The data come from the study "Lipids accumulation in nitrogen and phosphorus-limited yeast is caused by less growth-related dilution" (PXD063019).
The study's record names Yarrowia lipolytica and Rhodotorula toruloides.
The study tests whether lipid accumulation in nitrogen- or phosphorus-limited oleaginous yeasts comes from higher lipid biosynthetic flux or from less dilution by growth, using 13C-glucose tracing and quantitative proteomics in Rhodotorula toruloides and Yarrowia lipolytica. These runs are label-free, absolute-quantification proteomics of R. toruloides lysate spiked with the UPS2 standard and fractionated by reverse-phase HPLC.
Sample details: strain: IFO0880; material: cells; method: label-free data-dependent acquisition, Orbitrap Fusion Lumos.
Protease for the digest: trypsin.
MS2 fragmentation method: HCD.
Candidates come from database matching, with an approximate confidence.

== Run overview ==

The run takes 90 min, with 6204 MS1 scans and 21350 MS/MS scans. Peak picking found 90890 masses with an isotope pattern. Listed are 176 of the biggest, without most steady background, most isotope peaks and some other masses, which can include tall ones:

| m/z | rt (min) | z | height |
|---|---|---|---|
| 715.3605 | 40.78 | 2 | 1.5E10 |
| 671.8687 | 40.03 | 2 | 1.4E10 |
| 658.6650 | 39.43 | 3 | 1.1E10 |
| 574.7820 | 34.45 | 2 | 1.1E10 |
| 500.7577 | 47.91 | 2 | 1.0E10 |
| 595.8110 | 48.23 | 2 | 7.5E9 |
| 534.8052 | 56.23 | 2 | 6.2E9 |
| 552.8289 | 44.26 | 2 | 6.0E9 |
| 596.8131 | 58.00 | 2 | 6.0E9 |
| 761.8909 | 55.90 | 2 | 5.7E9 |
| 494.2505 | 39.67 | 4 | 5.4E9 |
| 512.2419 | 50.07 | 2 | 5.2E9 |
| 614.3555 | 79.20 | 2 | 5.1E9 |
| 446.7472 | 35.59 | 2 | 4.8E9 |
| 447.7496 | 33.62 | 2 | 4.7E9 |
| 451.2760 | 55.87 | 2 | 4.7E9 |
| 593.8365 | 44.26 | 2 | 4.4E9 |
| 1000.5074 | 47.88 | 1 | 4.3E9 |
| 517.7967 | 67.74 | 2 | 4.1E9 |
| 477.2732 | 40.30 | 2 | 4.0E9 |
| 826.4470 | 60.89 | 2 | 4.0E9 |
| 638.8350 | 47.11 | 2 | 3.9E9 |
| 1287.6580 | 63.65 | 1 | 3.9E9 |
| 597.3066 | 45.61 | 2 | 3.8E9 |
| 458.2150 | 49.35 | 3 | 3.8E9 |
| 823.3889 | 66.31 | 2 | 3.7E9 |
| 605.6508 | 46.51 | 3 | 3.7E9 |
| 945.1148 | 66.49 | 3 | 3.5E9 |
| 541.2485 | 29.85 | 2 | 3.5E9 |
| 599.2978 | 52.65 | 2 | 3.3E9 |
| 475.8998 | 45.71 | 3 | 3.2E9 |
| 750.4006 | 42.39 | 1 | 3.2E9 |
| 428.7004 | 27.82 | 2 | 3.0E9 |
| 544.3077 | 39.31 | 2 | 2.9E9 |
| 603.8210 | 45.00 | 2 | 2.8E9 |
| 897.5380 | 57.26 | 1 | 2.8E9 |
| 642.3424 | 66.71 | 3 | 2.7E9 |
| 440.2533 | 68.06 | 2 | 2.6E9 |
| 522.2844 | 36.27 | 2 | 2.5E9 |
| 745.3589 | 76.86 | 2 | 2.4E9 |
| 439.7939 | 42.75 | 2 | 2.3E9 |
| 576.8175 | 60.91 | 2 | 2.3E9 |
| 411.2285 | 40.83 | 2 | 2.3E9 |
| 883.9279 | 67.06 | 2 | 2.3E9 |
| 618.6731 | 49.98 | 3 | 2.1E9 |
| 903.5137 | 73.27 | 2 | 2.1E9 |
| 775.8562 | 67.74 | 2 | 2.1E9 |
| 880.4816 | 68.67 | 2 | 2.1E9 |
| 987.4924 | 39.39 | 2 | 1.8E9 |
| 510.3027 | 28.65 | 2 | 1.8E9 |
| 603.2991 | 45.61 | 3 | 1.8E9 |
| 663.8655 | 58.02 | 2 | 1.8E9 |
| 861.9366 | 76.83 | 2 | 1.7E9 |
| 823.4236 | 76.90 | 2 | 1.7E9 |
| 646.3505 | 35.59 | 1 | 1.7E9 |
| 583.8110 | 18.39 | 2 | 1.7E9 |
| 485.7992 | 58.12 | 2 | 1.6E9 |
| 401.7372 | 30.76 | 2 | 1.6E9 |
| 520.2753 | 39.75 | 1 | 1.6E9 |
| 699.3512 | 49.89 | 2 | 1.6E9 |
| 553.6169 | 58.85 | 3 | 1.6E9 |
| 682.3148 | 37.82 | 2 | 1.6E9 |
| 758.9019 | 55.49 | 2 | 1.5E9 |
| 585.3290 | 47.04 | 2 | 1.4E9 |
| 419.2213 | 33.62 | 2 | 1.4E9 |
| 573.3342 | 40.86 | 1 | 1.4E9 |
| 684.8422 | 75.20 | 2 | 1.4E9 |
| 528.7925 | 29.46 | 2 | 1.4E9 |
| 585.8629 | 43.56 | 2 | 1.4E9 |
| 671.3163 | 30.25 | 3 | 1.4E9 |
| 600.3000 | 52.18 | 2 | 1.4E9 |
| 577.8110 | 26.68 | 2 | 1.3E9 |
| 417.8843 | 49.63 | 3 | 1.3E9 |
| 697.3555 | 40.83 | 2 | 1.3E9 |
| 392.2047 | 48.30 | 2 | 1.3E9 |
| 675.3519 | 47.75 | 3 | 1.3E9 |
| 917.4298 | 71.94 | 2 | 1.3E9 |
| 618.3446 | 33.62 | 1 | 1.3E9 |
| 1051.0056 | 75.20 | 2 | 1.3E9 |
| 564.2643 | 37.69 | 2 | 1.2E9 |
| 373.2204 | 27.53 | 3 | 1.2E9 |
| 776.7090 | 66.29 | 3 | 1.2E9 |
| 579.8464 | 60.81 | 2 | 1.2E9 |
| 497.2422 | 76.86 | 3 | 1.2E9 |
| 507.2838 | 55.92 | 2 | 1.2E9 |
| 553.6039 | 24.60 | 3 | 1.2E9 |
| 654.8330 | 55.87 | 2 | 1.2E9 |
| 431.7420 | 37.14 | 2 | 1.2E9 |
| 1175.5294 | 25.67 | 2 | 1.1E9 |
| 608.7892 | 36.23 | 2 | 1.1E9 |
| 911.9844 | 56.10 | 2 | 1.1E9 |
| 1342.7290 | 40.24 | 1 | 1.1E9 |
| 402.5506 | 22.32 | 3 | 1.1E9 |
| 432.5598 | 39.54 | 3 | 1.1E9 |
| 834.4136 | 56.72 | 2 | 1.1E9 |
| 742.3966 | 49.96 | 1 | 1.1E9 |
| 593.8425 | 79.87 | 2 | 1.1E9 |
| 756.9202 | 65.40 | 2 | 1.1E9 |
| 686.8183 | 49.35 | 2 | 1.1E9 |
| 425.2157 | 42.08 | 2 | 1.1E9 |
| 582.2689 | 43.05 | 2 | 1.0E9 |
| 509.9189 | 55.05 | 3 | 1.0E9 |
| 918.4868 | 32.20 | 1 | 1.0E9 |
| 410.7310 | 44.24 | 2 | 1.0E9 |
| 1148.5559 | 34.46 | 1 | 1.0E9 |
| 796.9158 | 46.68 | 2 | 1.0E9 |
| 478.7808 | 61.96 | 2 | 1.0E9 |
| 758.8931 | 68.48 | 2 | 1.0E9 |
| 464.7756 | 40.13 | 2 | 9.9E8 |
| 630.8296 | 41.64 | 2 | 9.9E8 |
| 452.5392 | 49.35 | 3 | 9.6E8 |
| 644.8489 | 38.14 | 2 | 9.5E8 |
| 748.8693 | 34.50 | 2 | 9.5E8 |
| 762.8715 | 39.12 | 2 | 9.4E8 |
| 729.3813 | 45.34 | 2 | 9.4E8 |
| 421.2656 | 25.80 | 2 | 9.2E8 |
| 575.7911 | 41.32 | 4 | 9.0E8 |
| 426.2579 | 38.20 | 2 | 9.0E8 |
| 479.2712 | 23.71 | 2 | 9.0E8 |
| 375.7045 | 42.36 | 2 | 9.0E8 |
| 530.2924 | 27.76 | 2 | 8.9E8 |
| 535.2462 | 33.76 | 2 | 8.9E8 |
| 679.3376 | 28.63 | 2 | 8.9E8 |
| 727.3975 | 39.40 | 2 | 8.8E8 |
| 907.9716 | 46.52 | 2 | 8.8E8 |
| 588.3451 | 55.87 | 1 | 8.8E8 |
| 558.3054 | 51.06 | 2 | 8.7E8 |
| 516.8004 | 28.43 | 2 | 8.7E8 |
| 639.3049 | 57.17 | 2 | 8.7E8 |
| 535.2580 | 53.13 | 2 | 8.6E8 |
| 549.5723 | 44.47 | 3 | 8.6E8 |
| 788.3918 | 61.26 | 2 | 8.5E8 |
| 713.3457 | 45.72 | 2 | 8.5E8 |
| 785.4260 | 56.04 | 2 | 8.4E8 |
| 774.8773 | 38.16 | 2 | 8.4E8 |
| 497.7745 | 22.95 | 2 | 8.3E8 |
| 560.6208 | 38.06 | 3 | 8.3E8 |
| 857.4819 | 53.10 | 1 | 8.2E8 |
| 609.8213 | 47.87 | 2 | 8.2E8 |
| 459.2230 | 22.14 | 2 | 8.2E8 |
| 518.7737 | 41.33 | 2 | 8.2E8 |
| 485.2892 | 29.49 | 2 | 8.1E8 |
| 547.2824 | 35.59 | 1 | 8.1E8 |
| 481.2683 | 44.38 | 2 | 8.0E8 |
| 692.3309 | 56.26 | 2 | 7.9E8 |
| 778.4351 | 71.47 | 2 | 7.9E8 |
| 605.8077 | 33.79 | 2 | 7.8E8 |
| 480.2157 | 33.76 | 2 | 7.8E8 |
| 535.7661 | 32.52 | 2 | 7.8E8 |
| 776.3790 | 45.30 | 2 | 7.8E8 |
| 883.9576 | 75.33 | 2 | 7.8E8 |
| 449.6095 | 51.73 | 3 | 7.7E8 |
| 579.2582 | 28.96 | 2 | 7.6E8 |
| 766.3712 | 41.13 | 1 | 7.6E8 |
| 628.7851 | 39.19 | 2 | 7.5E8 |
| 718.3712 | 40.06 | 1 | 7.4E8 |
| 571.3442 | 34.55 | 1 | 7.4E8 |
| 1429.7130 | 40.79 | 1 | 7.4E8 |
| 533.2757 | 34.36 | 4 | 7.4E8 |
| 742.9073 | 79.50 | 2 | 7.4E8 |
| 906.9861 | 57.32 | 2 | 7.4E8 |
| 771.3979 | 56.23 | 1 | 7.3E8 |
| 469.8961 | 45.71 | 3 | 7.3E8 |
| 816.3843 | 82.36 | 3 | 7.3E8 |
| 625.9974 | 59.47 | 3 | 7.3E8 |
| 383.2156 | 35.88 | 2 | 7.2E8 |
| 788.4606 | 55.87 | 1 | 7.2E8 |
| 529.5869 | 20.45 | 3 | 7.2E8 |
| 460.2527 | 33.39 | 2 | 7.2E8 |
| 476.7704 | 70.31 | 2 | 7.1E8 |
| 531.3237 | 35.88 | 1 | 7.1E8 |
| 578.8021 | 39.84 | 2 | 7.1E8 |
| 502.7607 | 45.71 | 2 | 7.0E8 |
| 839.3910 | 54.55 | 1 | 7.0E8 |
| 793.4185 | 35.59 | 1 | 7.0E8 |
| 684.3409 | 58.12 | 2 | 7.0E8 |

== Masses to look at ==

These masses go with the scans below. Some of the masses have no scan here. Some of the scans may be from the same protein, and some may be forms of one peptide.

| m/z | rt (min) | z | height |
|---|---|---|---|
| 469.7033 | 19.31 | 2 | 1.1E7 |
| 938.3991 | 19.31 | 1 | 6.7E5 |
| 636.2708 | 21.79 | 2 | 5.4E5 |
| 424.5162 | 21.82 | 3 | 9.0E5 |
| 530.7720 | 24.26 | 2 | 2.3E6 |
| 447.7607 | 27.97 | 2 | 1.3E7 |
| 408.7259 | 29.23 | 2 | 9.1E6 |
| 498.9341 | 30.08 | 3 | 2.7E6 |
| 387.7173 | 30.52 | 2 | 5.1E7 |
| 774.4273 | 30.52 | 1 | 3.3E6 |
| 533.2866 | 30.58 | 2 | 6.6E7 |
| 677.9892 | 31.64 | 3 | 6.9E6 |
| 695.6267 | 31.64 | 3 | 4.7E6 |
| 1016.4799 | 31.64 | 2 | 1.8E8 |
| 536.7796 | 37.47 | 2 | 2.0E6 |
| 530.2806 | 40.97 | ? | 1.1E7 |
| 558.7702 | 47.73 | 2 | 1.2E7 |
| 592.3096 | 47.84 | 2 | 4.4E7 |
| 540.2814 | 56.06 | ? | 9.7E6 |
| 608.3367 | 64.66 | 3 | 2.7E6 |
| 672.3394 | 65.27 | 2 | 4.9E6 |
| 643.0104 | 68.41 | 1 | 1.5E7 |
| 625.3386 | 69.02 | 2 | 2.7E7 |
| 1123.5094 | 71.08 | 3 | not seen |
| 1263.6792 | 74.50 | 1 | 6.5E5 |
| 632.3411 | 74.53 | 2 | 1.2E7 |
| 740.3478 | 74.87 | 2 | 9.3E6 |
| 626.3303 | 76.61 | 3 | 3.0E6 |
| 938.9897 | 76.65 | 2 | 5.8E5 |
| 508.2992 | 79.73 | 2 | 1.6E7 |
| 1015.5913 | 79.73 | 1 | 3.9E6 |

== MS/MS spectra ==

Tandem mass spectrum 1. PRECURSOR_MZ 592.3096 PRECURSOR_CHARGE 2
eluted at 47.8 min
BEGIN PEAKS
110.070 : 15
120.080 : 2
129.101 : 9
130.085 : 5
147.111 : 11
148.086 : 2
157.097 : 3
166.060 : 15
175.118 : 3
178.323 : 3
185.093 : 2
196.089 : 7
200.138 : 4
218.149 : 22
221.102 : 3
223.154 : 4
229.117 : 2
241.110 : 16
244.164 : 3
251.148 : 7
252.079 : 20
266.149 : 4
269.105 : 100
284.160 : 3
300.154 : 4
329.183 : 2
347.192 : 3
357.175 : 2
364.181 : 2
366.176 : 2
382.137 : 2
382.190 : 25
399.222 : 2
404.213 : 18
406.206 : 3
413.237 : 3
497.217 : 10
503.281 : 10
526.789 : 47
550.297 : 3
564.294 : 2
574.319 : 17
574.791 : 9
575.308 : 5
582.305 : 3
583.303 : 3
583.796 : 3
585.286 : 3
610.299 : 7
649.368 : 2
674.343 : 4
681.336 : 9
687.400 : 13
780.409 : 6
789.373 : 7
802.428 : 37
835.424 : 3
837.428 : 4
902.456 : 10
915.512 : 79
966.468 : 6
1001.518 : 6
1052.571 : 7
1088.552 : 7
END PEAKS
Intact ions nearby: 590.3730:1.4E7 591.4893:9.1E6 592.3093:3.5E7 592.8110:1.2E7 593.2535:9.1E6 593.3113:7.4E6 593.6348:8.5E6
Leading candidate: MHLDIAVGEAK (99%)
Protein: BY PROTMAP: gi|342319914|gb|EGU11859.1| Membrane protein [Rhodotorula glutinis ATCC 204091] (FGENESH: predicted gene_2.211, A0A0K3CDC5)
Peak annotations:
269.105: b2
915.512: y9
526.789: y10(2+)
802.428: y8
382.190: b3
218.149: y2
404.213: y4
574.319: y6
241.110: a2
110.070: H immonium
687.400: y7
147.111: y1
497.217: b4
503.281: y5
681.336: b6
129.101: y1-H2O
1052.571: y10
610.299: b5
251.148: internal HL
780.409: b7
966.468: b9
130.085: y1-NH3
223.154: internal HL-CO
837.428: b8
200.138: y2-H2O
300.154: internal DIA
583.303: p-H2O(2+)
347.192: y3
582.305: a5
583.796: p-NH3(2+)
413.237: internal LDIA
157.097: internal VG
357.175: internal AVGE
364.181: b3-H2O
329.183: y3-H2O
366.176: internal HLD
399.222: internal DIAV
229.117: internal LD

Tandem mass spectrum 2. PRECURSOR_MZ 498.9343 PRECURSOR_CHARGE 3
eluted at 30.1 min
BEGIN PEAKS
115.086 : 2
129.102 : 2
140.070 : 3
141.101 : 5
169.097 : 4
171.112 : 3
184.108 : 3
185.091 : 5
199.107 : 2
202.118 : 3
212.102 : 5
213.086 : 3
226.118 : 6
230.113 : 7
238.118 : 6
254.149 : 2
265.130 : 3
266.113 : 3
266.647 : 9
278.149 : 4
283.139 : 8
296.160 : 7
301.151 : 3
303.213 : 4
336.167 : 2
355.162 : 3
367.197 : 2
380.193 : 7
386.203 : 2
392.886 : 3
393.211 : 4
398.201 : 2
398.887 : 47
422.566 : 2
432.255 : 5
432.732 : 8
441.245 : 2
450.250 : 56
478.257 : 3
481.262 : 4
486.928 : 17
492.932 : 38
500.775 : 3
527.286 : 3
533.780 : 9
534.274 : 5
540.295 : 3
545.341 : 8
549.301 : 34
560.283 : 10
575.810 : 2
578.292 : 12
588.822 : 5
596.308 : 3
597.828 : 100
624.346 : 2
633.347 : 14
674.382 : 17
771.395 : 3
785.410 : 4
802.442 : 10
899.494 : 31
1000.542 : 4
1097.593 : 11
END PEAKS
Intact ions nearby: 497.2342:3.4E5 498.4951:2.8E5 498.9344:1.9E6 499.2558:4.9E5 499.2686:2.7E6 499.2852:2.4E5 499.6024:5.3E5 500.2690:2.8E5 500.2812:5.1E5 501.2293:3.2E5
Leading candidate: QTAPPTPQEIERK (99%)
Protein: BY PROTMAP: gi|342319120|gb|EGU11071.1| PH domain-containing protein [Rhodotorula glutinis ATCC 204091] (FGENESH: predicted gene_3.80, A0A0K3CA95)
Peak annotations:
597.828: y10(2+)
450.250: y7(2+)
398.887: y10(3+)
492.932: p-H2O(3+)
549.301: y9(2+)
899.494: y7
674.382: y5
633.347: y11(2+)
578.292: b6-H2O
1097.593: y9
802.442: y6
283.139: b3-H2O
545.341: y4
296.160: internal PPT
380.193: b4-H2O
230.113: b2
226.118: internal PQ
212.102: b2-H2O
588.822: y10-H2O(2+)
141.101: internal AP-CO
432.255: y3
785.410: y6-NH3
393.211: y6-NH3(2+)
278.149: internal PPT-H2O
1000.542: y8
303.213: y2
169.097: internal AP
171.112: internal PT-CO
500.775: y8(2+)
202.118: a2
213.086: b2-NH3
596.308: b6
301.151: b3
355.162: internal PQE
540.295: y9-H2O(2+)
199.107: internal PT
367.197: internal TAPP
129.102: y1-H2O
422.566: y11(3+)
441.245: y7-H2O(2+)
624.346: y11-H2O(2+)
398.201: b4

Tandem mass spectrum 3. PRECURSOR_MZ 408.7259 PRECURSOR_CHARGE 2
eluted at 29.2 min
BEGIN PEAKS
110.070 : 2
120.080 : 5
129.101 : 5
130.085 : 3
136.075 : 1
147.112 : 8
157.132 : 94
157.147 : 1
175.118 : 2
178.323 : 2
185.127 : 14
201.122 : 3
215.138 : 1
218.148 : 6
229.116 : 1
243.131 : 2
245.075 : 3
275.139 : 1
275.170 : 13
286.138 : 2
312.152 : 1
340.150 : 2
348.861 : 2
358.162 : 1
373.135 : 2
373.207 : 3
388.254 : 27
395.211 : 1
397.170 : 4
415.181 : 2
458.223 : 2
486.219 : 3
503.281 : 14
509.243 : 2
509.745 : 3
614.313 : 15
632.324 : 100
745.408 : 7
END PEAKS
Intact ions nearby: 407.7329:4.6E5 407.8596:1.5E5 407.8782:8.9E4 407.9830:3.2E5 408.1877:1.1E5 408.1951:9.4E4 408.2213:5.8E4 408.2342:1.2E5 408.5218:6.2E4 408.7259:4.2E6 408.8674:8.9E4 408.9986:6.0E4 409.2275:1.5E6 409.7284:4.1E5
Leading candidate: AIEDLGAK (60%) / ALEDLGAK (35%)
Mass alone cannot separate the I and L versions.
Protein: Uncharacterized protein (FGENESH: predicted gene_14.268, A0A0K3CQ95)
Peak annotations, taking the likeliest candidate:
632.324: y6
157.132: a2
388.254: y4
614.313: y6-H2O
503.281: y5
185.127: b2
275.170: y3
147.112: y1
745.408: y7
218.148: y2
129.101: y1-H2O
373.207: y7(2+)
130.085: y1-NH3
201.122: y2-NH3
245.075: internal ED
286.138: internal DLG
415.181: internal EDLG
340.150: internal IED-H2O
243.131: internal IE
215.138: internal IE-CO
358.162: internal IED
229.116: internal DL

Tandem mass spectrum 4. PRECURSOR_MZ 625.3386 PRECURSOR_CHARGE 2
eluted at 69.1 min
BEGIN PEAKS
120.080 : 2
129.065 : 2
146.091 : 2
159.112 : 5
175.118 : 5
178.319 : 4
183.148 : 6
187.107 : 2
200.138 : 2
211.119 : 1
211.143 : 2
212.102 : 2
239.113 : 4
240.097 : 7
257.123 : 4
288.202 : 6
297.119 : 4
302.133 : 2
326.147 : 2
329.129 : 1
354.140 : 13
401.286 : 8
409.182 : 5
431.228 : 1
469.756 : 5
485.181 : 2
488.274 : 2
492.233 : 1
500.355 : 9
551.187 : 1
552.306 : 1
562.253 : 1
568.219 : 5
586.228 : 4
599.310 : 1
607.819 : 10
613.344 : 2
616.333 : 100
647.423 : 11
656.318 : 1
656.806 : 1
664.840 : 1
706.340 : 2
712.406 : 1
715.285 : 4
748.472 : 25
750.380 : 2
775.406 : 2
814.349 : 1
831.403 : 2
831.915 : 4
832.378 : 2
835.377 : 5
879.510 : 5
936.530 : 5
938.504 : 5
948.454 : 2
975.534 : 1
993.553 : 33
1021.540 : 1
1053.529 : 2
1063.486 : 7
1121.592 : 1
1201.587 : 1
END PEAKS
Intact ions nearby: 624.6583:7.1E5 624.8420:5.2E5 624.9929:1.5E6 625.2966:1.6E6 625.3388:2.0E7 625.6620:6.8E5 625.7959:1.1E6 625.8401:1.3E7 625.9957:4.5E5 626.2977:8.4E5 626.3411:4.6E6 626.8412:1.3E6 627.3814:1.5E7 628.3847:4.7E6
Leading candidate: QQGGMTFVILR (99%)
Protein: Molybdopterin biosynthesis protein MoeA (Rt10032_c06g2693, A0A511KFG9)
Peak annotations:
616.333: p-H2O(2+)
993.553: y9
748.472: y6
354.140: b4-NH3
647.423: y5
500.355: y4
401.286: y3
240.097: b2-NH3
288.202: y2
175.118: y1
936.530: y8
879.510: y7
297.119: b3-NH3
257.123: b2
239.113: b2-H2O
586.228: b6-NH3
120.080: F immonium
488.274: y9-H2O(2+)
485.181: b5-NH3
552.306: y10-H2O(2+)
975.534: y9-H2O
Another precursor seems to contribute: SVDIEVDMWR, 2+, precursor 625.30. Ions: b2 187.107, b3 302.133, y6 835.377, y7 948.454, y8 1063.486

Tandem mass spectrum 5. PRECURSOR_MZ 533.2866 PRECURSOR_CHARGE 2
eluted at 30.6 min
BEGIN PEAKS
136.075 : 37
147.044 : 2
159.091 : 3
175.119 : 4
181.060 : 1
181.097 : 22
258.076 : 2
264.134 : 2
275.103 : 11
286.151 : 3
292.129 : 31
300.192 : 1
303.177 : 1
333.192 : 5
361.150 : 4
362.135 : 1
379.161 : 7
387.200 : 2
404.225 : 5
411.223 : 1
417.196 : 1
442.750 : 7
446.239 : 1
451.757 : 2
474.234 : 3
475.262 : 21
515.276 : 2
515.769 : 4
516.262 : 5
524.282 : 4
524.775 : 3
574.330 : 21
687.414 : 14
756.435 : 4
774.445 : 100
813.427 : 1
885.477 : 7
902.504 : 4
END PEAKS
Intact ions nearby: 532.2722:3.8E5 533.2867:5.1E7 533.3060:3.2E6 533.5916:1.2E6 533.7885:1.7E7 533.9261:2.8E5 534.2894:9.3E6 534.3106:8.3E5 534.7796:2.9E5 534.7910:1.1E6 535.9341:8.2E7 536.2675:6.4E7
Leading candidate: YQSLVATQR (99%)
Protein: a variant or close relative of Uncharacterized protein (FGENESH: predicted gene_14.268, A0A0K3CQ95)
Peak annotations:
774.445: y7
136.075: Y immonium
292.129: b2
475.262: y4
574.330: y5
687.414: y6
275.103: b2-NH3
885.477: y8-NH3
442.750: y8-H2O(2+)
379.161: b3
404.225: y3
361.150: b3-H2O
756.435: y7-H2O
524.282: p-H2O(2+)
902.504: y8
175.119: y1
474.234: b4-H2O
286.151: y2-NH3
524.775: p-NH3(2+)
264.134: a2
451.757: y8(2+)
387.200: y3-NH3
303.177: y2
362.135: b3-NH3
300.192: internal SLV

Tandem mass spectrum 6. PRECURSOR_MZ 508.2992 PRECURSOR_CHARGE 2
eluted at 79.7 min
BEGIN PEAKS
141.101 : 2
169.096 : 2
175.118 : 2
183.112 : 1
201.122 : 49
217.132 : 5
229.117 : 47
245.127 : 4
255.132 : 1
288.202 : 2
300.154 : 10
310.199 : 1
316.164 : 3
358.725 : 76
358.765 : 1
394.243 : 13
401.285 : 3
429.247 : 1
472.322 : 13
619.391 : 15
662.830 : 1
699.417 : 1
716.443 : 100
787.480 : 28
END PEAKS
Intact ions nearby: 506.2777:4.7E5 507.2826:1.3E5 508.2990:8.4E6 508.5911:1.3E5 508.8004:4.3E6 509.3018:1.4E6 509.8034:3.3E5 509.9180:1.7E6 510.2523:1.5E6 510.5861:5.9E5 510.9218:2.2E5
Leading candidate: DLAPFAIIR (99%)
Protein: BY PROTMAP: gi|342319914|gb|EGU11859.1| Membrane protein [Rhodotorula glutinis ATCC 204091] (FGENESH: predicted gene_2.211, A0A0K3CDC5)
Peak annotations:
716.443: y6
358.725: y6(2+)
201.122: a2
229.117: b2
787.480: y7
619.391: y5
394.243: y7(2+)
472.322: y4
300.154: b3
217.132: internal PF-CO
245.127: internal PF
401.285: y3
316.164: internal APF
175.118: y1
141.101: internal AP-CO
288.202: y2
169.096: internal AP
699.417: y6-NH3
429.247: internal LAPF
310.199: y5(2+)

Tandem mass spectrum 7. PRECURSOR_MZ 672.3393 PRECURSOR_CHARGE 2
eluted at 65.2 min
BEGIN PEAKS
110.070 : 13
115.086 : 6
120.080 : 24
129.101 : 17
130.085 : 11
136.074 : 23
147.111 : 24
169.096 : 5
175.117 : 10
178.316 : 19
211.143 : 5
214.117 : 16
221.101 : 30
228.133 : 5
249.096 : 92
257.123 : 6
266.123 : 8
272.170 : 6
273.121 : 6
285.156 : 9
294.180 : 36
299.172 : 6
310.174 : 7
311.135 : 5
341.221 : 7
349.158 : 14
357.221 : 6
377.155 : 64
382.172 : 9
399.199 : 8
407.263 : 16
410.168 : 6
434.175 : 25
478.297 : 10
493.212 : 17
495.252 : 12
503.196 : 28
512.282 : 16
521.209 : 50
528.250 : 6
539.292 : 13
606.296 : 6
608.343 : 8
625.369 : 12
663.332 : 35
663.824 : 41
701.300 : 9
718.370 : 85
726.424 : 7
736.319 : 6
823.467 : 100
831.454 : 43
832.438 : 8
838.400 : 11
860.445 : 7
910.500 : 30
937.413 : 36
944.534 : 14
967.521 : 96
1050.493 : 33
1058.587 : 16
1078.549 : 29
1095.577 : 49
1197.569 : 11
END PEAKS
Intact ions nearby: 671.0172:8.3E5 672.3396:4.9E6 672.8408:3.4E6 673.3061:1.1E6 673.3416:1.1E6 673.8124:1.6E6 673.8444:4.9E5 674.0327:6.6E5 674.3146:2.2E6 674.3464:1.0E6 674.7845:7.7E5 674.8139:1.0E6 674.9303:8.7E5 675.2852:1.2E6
Leading candidate: [-17.0265]-QHQGSPTFALFK (99%)
Protein: DNA polymerase (FGENESH: predicted gene_1.226, A0A0K3C7E2)
Peak annotations:
823.467: y7
967.521: y9
249.096: b2
377.155: b3
521.209: b5
1095.577: y10
663.824: p-NH3(2+)
937.413: b9
294.180: y2
663.332: p-H2O(2+)
1050.493: b10
221.101: a2
910.500: y8
1078.549: y10-NH3
503.196: b5-H2O
434.175: b4
120.080: F immonium
147.111: y1
129.101: y1-H2O
493.212: a5
407.263: y3
349.158: a3
539.292: y10-H2O(2+)
110.070: H immonium
625.369: y5
130.085: y1-NH3
1197.569: b11
478.297: y4
701.300: b7-H2O
266.123: internal HQ
608.343: y5-NH3
726.424: y6

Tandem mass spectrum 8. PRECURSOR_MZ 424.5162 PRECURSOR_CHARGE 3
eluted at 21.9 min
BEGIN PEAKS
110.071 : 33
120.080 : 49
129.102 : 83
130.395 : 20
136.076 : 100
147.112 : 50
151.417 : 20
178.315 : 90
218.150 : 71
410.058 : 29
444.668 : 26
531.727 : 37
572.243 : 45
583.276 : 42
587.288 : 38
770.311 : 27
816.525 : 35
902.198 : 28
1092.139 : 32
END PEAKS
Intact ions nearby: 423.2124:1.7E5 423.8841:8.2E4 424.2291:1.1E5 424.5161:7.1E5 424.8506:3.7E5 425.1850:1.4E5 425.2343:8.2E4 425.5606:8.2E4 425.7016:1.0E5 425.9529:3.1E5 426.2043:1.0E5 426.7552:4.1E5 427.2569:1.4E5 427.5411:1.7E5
Leading candidate: GAM[+15.9949]HFEYSDAK (90%)
Protein: DNA polymerase (FGENESH: predicted gene_1.226, A0A0K3C7E2)
Peak annotations:
136.076: Y immonium
129.102: y1-H2O
218.150: y2
147.112: y1
120.080: F immonium
572.243: y9(2+)
583.276: y5
110.071: H immonium

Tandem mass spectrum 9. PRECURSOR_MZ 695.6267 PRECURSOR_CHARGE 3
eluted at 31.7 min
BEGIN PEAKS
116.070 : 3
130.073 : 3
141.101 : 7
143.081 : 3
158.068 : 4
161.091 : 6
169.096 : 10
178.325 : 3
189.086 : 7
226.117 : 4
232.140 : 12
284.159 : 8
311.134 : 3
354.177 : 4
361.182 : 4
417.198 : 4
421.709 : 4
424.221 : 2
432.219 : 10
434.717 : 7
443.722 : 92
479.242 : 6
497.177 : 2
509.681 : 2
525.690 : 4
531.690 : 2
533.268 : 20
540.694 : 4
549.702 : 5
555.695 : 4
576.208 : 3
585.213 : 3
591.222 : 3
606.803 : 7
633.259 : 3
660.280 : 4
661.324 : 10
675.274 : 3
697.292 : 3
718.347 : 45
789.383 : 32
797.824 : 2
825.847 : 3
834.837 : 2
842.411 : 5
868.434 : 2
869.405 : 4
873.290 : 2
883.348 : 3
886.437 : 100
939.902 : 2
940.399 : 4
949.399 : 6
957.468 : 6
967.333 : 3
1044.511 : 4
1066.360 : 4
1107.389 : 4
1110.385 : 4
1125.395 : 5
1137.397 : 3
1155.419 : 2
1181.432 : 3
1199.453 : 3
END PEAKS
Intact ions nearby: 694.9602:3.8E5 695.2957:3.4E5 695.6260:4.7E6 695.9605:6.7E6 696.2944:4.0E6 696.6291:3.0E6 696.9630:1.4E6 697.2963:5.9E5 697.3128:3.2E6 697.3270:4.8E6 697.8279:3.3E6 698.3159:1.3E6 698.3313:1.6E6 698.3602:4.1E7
Leading candidate: no confident match

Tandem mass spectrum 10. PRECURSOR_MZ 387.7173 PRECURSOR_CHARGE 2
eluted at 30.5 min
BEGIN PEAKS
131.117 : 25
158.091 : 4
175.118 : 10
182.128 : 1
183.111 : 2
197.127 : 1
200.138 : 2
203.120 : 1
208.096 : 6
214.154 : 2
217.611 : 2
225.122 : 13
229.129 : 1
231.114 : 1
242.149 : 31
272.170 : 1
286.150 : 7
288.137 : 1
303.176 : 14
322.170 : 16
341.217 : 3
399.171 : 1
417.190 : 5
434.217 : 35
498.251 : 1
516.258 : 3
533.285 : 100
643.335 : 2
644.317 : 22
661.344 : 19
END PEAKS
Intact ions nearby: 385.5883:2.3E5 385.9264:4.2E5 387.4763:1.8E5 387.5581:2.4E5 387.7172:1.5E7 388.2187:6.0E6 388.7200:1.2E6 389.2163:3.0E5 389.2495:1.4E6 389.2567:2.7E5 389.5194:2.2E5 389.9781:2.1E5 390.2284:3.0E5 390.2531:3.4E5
Leading candidate: LQVMGAR (99%)
Protein: Uncharacterized protein (AAT19DRAFT_10311, A0A2T0A0F2)
Peak annotations:
533.285: y5
434.217: y4
242.149: b2
644.317: y6-NH3
661.344: y6
303.176: y3
225.122: b2-NH3
175.118: y1
286.150: y3-NH3
417.190: y4-NH3
158.091: y1-NH3
341.217: b3
516.258: y5-NH3
217.611: y4(2+)
214.154: a2
229.129: y2-NH3
288.137: internal VMG
203.120: internal VM-CO
231.114: internal VM

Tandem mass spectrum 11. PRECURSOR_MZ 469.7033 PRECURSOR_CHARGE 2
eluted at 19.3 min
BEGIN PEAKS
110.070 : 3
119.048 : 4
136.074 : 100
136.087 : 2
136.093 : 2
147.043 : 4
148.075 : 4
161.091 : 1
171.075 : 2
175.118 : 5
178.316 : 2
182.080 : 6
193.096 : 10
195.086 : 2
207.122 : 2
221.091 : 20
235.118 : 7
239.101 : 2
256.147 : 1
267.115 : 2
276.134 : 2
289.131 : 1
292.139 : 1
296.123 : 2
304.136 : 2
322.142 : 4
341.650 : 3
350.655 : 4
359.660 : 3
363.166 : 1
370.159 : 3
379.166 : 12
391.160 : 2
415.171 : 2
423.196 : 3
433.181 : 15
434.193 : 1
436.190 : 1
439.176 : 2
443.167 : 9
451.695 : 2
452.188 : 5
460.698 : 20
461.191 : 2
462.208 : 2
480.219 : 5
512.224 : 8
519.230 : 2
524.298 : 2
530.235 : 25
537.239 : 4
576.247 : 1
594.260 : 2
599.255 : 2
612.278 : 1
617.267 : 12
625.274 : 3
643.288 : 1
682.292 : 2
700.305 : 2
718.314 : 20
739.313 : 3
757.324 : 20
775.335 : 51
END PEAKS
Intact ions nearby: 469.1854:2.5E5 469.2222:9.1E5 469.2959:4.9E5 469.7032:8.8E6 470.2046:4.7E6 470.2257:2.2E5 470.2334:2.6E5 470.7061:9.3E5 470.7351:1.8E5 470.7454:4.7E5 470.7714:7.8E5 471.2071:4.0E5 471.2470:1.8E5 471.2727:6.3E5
Leading candidate: YGTSPHGGY (99%)
Protein: Molybdopterin biosynthesis protein MoeA (Rt10032_c06g2693, A0A511KFG9)
Peak annotations:
136.074: Y immonium
775.335: y8
530.235: y5
221.091: b2
718.314: y7
460.698: p-H2O(2+)
757.324: b8
433.181: y4
379.166: b8(2+)
617.267: y6
193.096: a2
235.118: internal PH
182.080: y1
322.142: b3
350.655: b7(2+)
370.159: b8-H2O(2+)
341.650: b7-H2O(2+)
739.313: b8-H2O
423.196: internal TSPH
110.070: H immonium
625.274: b6-H2O
359.660: y7(2+)
296.123: y3
391.160: b4-H2O
700.305: b7
195.086: internal HG
239.101: y2
599.255: y6-H2O
415.171: y4-H2O
682.292: b7-H2O
207.122: internal PH-CO
461.191: p-NH3(2+)
292.139: internal PHG
643.288: b6

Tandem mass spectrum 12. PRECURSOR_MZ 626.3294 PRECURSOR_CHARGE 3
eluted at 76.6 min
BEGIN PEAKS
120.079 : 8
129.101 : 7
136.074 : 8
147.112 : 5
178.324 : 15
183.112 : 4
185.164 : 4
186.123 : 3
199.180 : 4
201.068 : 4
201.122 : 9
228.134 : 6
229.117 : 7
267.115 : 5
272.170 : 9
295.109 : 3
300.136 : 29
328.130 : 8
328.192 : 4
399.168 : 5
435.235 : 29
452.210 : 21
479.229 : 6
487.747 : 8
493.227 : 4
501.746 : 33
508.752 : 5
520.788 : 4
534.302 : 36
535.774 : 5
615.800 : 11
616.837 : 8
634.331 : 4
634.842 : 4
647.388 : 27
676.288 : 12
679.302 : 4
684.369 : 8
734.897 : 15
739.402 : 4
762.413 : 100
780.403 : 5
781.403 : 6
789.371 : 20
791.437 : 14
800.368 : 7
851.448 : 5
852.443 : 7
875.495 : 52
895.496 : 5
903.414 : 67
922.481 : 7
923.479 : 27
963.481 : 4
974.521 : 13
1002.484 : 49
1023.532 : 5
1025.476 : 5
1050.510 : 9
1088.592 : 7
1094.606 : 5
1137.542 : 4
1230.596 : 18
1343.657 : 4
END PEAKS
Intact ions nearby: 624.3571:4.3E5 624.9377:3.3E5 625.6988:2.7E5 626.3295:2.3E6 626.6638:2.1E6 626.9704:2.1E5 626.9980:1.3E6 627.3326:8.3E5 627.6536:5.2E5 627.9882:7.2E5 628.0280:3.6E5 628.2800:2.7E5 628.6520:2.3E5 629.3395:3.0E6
Leading candidate: SDRETSLNVIDLVYPR (99%)
Protein: PAN2-PAN3 deadenylation complex catalytic subunit PAN2 (PAN2, A0A061AKQ8)
Peak annotations:
762.413: y6
903.414: b8
875.495: y7
1002.484: b9
534.302: y4
501.746: b9(2+)
435.235: y3
647.388: y5
452.210: b8(2+)
789.371: b7
1230.596: b11
676.288: b6
615.800: b11(2+)
201.122: internal SL
272.170: y2
136.074: Y immonium
229.117: internal ID
228.134: internal LN
493.227: b9-NH3(2+)
183.112: internal SL-H2O

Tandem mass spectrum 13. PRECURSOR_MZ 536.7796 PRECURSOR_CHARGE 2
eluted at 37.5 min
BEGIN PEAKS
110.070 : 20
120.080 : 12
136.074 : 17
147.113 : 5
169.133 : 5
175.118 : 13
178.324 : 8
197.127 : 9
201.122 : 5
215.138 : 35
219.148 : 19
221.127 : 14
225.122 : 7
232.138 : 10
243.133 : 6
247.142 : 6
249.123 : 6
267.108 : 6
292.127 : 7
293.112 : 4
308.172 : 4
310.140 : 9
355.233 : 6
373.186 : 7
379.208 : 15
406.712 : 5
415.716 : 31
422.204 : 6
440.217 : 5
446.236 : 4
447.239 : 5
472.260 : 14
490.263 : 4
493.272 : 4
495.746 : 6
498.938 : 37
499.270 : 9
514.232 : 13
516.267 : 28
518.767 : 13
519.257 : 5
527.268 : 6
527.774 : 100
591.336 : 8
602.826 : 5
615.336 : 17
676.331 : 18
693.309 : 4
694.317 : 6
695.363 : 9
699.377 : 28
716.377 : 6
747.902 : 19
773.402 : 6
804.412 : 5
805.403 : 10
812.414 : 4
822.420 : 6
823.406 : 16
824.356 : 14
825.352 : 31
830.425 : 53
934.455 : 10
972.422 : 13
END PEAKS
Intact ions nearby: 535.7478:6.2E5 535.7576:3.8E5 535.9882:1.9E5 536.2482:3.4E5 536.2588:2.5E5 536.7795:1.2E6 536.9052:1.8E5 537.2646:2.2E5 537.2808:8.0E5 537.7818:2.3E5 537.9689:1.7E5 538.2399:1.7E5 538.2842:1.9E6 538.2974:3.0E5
Leading candidate: ELGGTVHFGR (99%)
Protein: Molybdopterin biosynthesis protein MoeA (Rt10032_c06g2693, A0A511KFG9)
Peak annotations:
527.774: p-H2O(2+)
830.425: y8
215.138: a2
415.716: y8(2+)
516.267: y4
110.070: H immonium
676.331: b7-H2O
615.336: y5
823.406: b8-H2O
379.208: y3
472.260: y9(2+)
175.118: y1
120.080: F immonium
232.138: y2
225.122: b2-H2O
716.377: y6
773.402: y7
243.133: b2
406.712: y8-H2O(2+)
440.217: b5-H2O
201.122: internal TV
308.172: y5(2+)
812.414: y8-H2O

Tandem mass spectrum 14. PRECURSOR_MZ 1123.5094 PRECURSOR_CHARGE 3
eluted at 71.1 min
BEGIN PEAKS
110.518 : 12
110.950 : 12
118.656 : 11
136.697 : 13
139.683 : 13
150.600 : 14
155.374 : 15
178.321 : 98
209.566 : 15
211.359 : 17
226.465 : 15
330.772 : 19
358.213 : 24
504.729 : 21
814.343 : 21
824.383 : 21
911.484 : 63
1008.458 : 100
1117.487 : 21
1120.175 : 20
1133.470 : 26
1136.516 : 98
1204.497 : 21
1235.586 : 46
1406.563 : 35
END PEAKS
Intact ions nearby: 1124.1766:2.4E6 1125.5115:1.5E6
Leading candidate: STNHFASSSDVASDPASDPFLVGAPSSDGFDGVK (60%)
Protein: DNA polymerase (FGENESH: predicted gene_1.226, A0A0K3C7E2), if the peptide is right
Peak annotations:
1008.458: y10
1136.516: y12
1235.586: y13
1406.563: b14
1133.470: b11
358.213: internal PFL
824.383: y8
1117.487: p-H2O(3+)
504.729: y10(2+)
814.343: b8-H2O
1204.497: b12

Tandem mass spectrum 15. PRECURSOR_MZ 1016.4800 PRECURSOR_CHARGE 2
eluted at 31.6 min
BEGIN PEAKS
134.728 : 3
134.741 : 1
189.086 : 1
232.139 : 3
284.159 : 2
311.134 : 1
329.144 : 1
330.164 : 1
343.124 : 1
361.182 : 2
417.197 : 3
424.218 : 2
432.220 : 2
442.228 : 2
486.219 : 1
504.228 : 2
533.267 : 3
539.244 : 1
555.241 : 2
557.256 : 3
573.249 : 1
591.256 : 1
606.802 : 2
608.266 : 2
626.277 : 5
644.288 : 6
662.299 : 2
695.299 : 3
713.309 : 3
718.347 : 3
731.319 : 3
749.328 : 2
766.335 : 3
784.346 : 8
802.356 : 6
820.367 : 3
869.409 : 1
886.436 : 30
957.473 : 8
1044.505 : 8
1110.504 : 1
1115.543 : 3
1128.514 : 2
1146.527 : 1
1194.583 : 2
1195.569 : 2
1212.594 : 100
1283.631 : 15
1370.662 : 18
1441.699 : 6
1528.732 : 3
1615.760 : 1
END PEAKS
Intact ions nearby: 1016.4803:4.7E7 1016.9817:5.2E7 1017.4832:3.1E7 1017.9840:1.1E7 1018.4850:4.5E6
Leading candidate: STLDSSASAPASAPAGQTAEGR (99%)
Protein: Uncharacterized protein (AAT19DRAFT_10311, A0A2T0A0F2)
Peak annotations:
1212.594: y13
886.436: y9
1370.662: y15
1283.631: y14
957.473: y10
1044.505: y11
802.356: b9-H2O
1441.699: y16
644.288: b7-H2O
820.367: b9
232.139: y2
417.197: b4
1115.543: y12
1528.732: y17
718.347: y7
731.319: b8-H2O
533.267: y5
749.328: b8
424.218: internal PASAP
662.299: b7
1194.583: y13-H2O
606.802: y13(2+)
504.228: b5
1128.514: b13-H2O
432.220: y4
1195.569: y13-NH3
284.159: b3-H2O
361.182: y3
486.219: b5-H2O
573.249: b6-H2O
1615.760: y18
330.164: internal TLD
189.086: b2
869.409: y9-NH3
591.256: b6
1146.527: b13

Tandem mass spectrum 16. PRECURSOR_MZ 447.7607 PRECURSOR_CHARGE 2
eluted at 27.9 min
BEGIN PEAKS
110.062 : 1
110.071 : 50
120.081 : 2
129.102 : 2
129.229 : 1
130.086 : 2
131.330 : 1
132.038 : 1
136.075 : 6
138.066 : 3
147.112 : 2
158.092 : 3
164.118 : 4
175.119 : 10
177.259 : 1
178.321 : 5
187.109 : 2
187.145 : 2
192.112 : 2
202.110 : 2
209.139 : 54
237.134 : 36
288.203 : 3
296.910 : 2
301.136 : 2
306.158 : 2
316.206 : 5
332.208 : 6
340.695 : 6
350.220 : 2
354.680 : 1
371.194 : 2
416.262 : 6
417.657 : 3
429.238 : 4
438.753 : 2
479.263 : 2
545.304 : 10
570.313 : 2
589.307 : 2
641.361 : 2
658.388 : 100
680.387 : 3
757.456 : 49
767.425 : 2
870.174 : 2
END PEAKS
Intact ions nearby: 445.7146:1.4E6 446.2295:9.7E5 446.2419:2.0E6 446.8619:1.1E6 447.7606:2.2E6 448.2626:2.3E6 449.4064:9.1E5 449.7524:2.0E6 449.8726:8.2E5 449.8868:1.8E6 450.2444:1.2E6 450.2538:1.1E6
Leading candidate: HVLEQLR (99%)
Protein: DNA polymerase (FGENESH: predicted gene_1.226, A0A0K3C7E2)
Peak annotations:
658.388: y5
209.139: a2
110.071: H immonium
757.456: y6
237.134: b2
175.119: y1
545.304: y4
332.208: b3-H2O
416.262: y3
158.092: y1-NH3
288.203: y2
371.194: internal LEQ
641.361: y5-NH3
438.753: p-H2O(2+)
479.263: b4
589.307: b5-H2O
350.220: b3

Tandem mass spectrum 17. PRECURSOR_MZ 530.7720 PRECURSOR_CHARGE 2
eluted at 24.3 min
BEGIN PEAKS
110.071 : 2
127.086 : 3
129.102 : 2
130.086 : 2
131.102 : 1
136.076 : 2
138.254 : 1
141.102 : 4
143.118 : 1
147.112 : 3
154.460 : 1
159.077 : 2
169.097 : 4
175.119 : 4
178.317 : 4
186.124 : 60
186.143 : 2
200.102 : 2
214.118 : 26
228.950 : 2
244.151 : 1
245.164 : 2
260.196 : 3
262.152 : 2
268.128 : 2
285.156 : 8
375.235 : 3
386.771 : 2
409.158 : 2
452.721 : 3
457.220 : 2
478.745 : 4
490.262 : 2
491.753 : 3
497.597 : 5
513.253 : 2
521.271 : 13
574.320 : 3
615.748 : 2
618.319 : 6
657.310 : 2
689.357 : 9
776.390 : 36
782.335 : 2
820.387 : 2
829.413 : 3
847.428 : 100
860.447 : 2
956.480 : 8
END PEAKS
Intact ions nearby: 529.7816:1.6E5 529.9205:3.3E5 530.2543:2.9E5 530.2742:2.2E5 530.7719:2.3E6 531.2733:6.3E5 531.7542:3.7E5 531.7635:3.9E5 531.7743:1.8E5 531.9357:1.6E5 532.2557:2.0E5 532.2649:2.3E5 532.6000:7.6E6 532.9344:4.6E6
Leading candidate: NVASAQDLSR (99%)
Protein: non-specific serine/threonine protein kinase (FGENESH: predicted gene_2.335, A0A0K3C9W8)
Peak annotations:
847.428: y8
186.124: a2
776.390: y7
214.118: b2
689.357: y6
285.156: b3
618.319: y5
175.119: y1
829.413: y8-H2O
375.235: y3
268.128: b3-NH3
490.262: y4
200.102: internal AQ
262.152: y2
159.077: internal AS

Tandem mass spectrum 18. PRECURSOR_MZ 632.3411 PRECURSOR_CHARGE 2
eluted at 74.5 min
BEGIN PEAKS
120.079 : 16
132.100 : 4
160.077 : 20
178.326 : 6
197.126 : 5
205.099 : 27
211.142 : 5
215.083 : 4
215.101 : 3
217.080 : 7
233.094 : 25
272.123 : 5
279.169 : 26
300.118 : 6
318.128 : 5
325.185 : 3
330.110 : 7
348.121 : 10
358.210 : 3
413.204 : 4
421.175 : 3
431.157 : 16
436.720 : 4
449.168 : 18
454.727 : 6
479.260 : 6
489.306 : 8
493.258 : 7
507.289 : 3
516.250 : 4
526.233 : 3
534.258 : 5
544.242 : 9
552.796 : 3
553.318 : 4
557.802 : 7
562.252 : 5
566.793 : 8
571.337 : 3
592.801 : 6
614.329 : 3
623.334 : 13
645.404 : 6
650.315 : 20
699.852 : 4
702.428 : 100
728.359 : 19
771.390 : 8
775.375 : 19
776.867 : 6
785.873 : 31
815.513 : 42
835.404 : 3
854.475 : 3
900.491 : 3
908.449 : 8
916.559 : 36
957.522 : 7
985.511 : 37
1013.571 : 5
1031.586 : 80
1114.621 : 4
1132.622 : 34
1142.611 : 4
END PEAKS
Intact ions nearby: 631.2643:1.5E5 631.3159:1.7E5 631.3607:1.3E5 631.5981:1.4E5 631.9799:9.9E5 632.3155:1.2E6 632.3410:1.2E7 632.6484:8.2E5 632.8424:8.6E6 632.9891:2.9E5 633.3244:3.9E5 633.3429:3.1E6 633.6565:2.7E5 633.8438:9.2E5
Leading candidate: MTDTIGRPIFL (99%)
Protein: Molybdopterin biosynthesis protein MoeA (Rt10032_c06g2693, A0A511KFG9)
Peak annotations:
702.428: y6
1031.586: y9
815.513: y7
985.511: b9
916.559: y8
1132.622: y10
205.099: a2
279.169: y2
233.094: b2
775.375: b7
449.168: b4
431.157: b4-H2O
120.079: F immonium
623.334: p-H2O(2+)
348.121: b3
544.242: b5-H2O
566.793: b10(2+)
489.306: y4
957.522: a9
217.080: internal TD
493.258: b9(2+)
330.110: b3-H2O
645.404: y5
300.118: internal TDT-H2O
534.258: a5
318.128: internal TDT
1013.571: y9-H2O
211.142: internal PI
562.252: b5
132.100: y1
1114.621: y10-H2O
215.083: b2-H2O
436.720: b8(2+)
358.210: internal PIF
421.175: a4
507.289: y9-H2O(2+)

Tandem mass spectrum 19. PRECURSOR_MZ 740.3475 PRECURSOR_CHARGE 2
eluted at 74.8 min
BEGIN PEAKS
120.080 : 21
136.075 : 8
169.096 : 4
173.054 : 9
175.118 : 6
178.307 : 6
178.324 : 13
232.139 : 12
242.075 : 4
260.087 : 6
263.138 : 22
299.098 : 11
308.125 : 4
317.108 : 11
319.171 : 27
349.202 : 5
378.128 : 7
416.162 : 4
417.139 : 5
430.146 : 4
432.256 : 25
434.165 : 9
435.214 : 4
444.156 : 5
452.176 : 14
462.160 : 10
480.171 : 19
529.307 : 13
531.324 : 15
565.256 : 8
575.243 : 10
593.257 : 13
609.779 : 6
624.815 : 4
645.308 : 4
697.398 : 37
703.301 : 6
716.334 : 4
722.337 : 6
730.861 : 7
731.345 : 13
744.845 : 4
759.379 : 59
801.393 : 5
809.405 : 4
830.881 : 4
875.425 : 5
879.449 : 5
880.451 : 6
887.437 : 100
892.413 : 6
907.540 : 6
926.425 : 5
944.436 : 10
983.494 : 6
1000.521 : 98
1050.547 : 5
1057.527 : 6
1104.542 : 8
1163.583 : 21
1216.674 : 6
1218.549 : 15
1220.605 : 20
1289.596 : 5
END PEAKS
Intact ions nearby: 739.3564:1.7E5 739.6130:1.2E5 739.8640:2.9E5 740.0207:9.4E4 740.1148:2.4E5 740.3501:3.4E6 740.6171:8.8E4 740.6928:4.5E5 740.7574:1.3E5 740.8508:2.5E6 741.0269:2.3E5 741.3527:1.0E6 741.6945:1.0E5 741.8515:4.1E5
Leading candidate: DGSGYLQC[+125.0477]VLSGR (99%)
Protein: Molybdopterin biosynthesis protein MoeA (Rt10032_c06g2693, A0A511KFG9)
Peak annotations:
887.437: y7
1000.521: y8
759.379: y6
319.171: y3
432.256: y4
1163.583: y9
1220.605: y10
480.171: b5
531.324: y5
452.176: a5
731.345: p-H2O(2+)
593.257: b6
232.139: y2
299.098: b4-H2O
317.108: b4
575.243: b6-H2O
462.160: b5-H2O
173.054: b2
136.075: Y immonium
565.256: a6
703.301: b7-H2O
175.118: y1
260.087: b3
983.494: y8-NH3
435.214: y7-H2O(2+)
242.075: b3-H2O
308.125: internal SGY

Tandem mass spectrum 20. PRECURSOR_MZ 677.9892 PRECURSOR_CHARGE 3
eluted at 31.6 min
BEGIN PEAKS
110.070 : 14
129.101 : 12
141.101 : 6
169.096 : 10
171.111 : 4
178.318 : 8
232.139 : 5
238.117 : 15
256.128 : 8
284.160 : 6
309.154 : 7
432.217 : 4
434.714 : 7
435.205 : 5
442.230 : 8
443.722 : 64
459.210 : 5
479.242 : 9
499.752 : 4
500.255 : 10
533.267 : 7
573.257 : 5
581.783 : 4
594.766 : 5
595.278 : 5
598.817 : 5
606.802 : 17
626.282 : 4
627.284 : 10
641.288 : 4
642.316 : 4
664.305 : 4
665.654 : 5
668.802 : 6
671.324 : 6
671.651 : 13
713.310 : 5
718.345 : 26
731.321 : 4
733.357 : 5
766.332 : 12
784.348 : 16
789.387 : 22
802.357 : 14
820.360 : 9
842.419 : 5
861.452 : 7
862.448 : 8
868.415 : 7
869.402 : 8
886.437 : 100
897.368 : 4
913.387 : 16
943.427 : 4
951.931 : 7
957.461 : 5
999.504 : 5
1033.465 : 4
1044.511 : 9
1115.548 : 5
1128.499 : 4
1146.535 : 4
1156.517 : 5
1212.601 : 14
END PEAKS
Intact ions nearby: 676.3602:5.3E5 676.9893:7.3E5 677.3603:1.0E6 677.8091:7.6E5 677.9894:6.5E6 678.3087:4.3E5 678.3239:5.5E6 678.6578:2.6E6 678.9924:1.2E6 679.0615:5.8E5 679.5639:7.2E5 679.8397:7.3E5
Same neutral mass as scan 15, in a different charge state and at about the same time. The peaks in common include that scan's y5, y7, y9, y10, y11, y12, y13 and y13(2+).
Leading candidate: STLDSSASAPASAPAGQTAEGR (99%)
Protein: Uncharacterized protein (AAT19DRAFT_10311, A0A2T0A0F2)
Peak annotations:
886.437: y9
443.722: y9(2+)
718.345: y7
789.387: y8
606.802: y13(2+)
238.117: internal SAP-H2O
802.357: b9-H2O
1212.601: y13
169.096: internal AP
820.360: b9
1044.511: y11
479.242: y10(2+)
869.402: y9-NH3
256.128: internal SAP
868.415: y9-H2O
533.267: y5
434.714: y9-H2O(2+)
141.101: internal AP-CO
284.160: b3-H2O
435.205: y9-NH3(2+)
957.461: y10
573.257: b6-H2O
232.139: y2
1115.548: y12
1146.535: b13
731.321: b8-H2O
642.316: y14(2+)
432.217: y4
1128.499: b13-H2O

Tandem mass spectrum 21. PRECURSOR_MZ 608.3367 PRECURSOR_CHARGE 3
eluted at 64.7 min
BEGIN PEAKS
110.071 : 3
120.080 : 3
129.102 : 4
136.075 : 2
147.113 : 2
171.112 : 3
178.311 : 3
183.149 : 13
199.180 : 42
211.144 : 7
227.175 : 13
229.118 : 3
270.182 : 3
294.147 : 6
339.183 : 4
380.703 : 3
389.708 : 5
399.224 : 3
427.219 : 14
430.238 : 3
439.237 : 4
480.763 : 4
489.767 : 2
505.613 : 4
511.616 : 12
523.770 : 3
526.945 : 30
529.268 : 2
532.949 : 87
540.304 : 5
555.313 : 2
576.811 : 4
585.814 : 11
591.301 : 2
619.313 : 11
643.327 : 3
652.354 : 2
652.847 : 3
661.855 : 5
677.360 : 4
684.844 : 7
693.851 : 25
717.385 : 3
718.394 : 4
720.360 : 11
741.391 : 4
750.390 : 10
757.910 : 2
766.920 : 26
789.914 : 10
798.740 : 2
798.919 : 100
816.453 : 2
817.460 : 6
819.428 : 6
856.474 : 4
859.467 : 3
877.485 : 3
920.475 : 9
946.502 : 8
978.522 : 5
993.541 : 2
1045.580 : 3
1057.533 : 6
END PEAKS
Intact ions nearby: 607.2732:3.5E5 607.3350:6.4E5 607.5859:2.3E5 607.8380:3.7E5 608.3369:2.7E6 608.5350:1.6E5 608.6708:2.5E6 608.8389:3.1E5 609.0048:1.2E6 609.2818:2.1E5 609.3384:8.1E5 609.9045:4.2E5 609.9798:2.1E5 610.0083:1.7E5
Leading candidate: LIPLTDIHTVTPVEM[+15.9949]K (99%)
Protein: BY PROTMAP: gi|342319120|gb|EGU11071.1| PH domain-containing protein [Rhodotorula glutinis ATCC 204091] (FGENESH: predicted gene_3.80, A0A0K3CA95)
Peak annotations:
798.919: y14(2+)
532.949: y14(3+)
199.180: a2
766.920: y14-CH4SO(2+)
693.851: y12(2+)
427.219: internal PLTD
227.175: b2
183.149: internal IP-CO
585.814: y10(2+)
720.360: y6
619.313: y5
789.914: y14-H2O(2+)
750.390: y13(2+)
920.475: y8
211.144: internal IP
684.844: y12-H2O(2+)
294.147: y2
819.428: y7
1057.533: y9
540.304: internal PLTDI
661.855: y12-CH4SO(2+)
129.102: y1-H2O
741.391: y13-H2O(2+)
718.394: y13-CH4SO(2+)
677.360: internal PLTDIH
576.811: y10-H2O(2+)
856.474: y8-CH4SO
643.327: y11(2+)
110.071: H immonium
229.118: internal DI
399.224: internal TVTP
993.541: y9-CH4SO
147.113: y1
529.268: y9(2+)
555.313: y5-CH4SO

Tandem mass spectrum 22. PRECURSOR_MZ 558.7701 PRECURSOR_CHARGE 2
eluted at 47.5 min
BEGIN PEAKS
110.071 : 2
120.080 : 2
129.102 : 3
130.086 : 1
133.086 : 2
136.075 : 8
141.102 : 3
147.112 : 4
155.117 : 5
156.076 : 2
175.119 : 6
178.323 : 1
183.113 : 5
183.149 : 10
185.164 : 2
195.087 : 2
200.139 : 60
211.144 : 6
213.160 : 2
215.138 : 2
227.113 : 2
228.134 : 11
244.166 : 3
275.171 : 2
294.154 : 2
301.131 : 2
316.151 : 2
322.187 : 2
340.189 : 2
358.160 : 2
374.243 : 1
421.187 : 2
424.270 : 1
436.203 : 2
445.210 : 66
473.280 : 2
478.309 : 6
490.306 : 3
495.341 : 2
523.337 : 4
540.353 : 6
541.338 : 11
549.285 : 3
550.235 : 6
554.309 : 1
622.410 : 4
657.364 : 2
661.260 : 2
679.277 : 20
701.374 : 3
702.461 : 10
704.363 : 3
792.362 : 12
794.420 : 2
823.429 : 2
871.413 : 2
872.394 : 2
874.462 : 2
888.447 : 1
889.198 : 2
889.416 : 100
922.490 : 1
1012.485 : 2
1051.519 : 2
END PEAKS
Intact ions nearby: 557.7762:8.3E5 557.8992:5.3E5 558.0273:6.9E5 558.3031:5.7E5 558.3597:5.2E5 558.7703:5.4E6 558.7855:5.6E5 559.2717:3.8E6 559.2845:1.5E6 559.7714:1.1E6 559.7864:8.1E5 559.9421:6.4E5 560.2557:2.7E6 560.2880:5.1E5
Leading candidate: NIPLEEMDR (95%)
Protein: Quinate transporter (Rt10032_c24g6713, A0A511KS28)
Peak annotations:
889.416: y7
445.210: y7(2+)
200.139: a2
679.277: y5
792.362: y6
228.134: b2
183.149: internal IP-CO
211.144: internal IP
175.119: y1
550.235: y4
340.189: internal PLE
421.187: y3
872.394: y7-NH3
436.203: y7-H2O(2+)
661.260: y5-H2O
871.413: y7-H2O

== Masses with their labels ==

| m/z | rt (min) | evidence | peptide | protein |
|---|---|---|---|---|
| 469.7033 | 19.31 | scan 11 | YGTSPHGGY | Molybdopterin biosynthesis protein MoeA (A0A511KFG9) |
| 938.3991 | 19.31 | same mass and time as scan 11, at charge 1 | YGTSPHGGY | Molybdopterin biosynthesis protein MoeA (A0A511KFG9) |
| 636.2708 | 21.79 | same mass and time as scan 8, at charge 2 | GAM[+15.9949]HFEYSDAK | DNA polymerase (A0A0K3C7E2) |
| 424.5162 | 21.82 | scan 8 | GAM[+15.9949]HFEYSDAK | DNA polymerase (A0A0K3C7E2) |
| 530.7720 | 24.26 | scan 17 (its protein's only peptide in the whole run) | NVASAQDLSR | non-specific serine/threonine protein kinase (A0A0K3C9W8) (rests on one peptide) |
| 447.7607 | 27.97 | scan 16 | HVLEQLR | DNA polymerase (A0A0K3C7E2) |
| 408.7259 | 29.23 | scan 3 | AIEDLGAK (I or L uncertain) | Uncharacterized protein (A0A0K3CQ95) |
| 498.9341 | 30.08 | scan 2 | QTAPPTPQEIERK | BY PROTMAP: gi|342319120|gb|EGU11071.1| PH domain-containing protein [Rhodotorula glutinis ATCC 204091] (A0A0K3CA95) |
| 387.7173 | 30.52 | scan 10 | LQVMGAR | Uncharacterized protein (A0A2T0A0F2) |
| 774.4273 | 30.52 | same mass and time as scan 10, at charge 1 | LQVMGAR | Uncharacterized protein (A0A2T0A0F2) |
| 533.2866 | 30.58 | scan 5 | YQSLVATQR | a variant or close relative of Uncharacterized protein (A0A0K3CQ95) |
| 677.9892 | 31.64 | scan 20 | STLDSSASAPASAPAGQTAEGR | Uncharacterized protein (A0A2T0A0F2) |
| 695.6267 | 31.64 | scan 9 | unlabelled | - |
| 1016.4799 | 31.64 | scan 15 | STLDSSASAPASAPAGQTAEGR | Uncharacterized protein (A0A2T0A0F2) |
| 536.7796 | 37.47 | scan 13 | ELGGTVHFGR | Molybdopterin biosynthesis protein MoeA (A0A511KFG9) |
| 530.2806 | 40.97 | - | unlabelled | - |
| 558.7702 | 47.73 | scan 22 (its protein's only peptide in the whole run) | NIPLEEMDR | Quinate transporter (A0A511KS28) (rests on one peptide) |
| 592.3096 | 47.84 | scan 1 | MHLDIAVGEAK | BY PROTMAP: gi|342319914|gb|EGU11859.1| Membrane protein [Rhodotorula glutinis ATCC 204091] (A0A0K3CDC5) |
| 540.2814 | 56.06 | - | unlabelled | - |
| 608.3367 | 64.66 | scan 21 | LIPLTDIHTVTPVEM[+15.9949]K | BY PROTMAP: gi|342319120|gb|EGU11071.1| PH domain-containing protein [Rhodotorula glutinis ATCC 204091] (A0A0K3CA95) |
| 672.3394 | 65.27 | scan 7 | [-17.0265]-QHQGSPTFALFK | DNA polymerase (A0A0K3C7E2) |
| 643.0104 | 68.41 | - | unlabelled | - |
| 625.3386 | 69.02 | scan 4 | QQGGMTFVILR | Molybdopterin biosynthesis protein MoeA (A0A511KFG9) |
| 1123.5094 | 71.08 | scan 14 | STNHFASSSDVASDPASDPFLVGAPSSDGFDGVK (uncertain) | DNA polymerase (A0A0K3C7E2), if the peptide is right |
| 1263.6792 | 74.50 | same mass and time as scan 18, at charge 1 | MTDTIGRPIFL | Molybdopterin biosynthesis protein MoeA (A0A511KFG9) |
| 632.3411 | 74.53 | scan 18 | MTDTIGRPIFL | Molybdopterin biosynthesis protein MoeA (A0A511KFG9) |
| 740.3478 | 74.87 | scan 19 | DGSGYLQC[+125.0477]VLSGR | Molybdopterin biosynthesis protein MoeA (A0A511KFG9) |
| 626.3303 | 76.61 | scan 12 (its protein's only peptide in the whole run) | SDRETSLNVIDLVYPR | PAN2 (rests on one peptide) |
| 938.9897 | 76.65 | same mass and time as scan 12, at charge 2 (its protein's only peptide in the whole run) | SDRETSLNVIDLVYPR | PAN2 (rests on one peptide) |
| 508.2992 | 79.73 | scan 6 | DLAPFAIIR | BY PROTMAP: gi|342319914|gb|EGU11859.1| Membrane protein [Rhodotorula glutinis ATCC 204091] (A0A0K3CDC5) |
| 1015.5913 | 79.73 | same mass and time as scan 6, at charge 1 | DLAPFAIIR | BY PROTMAP: gi|342319914|gb|EGU11859.1| Membrane protein [Rhodotorula glutinis ATCC 204091] (A0A0K3CDC5) |

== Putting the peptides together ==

- Scans 1 and 6: 2 peptides of BY PROTMAP: gi|342319914|gb|EGU11859.1| Membrane protein [Rhodotorula glutinis ATCC 204091] (FGENESH: predicted gene_2.211, A0A0K3CDC5). These scans cover residues 120-130 and 482-490 of its 1070 residues.
- Scans 2 and 21: 2 peptides of BY PROTMAP: gi|342319120|gb|EGU11071.1| PH domain-containing protein [Rhodotorula glutinis ATCC 204091] (FGENESH: predicted gene_3.80, A0A0K3CA95). These scans cover residues 56-68 and 237-252 of its 1185 residues.
- Scans 3 and 5: 2 peptides of Uncharacterized protein (FGENESH: predicted gene_14.268, A0A0K3CQ95) or of its close relatives.
- Scans 4, 11, 13, 18 and 19: 5 peptides of Molybdopterin biosynthesis protein MoeA (Rt10032_c06g2693, A0A511KFG9). These scans cover residues 169-192, 466-476, 547-555 and 1123-1132 of its 1280 residues.
- Scans 7, 8 and 16: 3 peptides of DNA polymerase (FGENESH: predicted gene_1.226, A0A0K3C7E2). These scans cover residues 695-706, 1473-1483 and 1522-1528 of its 1555 residues. Scan 14 may belong here too.
- Scans 10, 15 and 20: 2 peptides of Uncharacterized protein (AAT19DRAFT_10311, A0A2T0A0F2). These scans cover residues 6-12 and 158-179 of its 202 residues.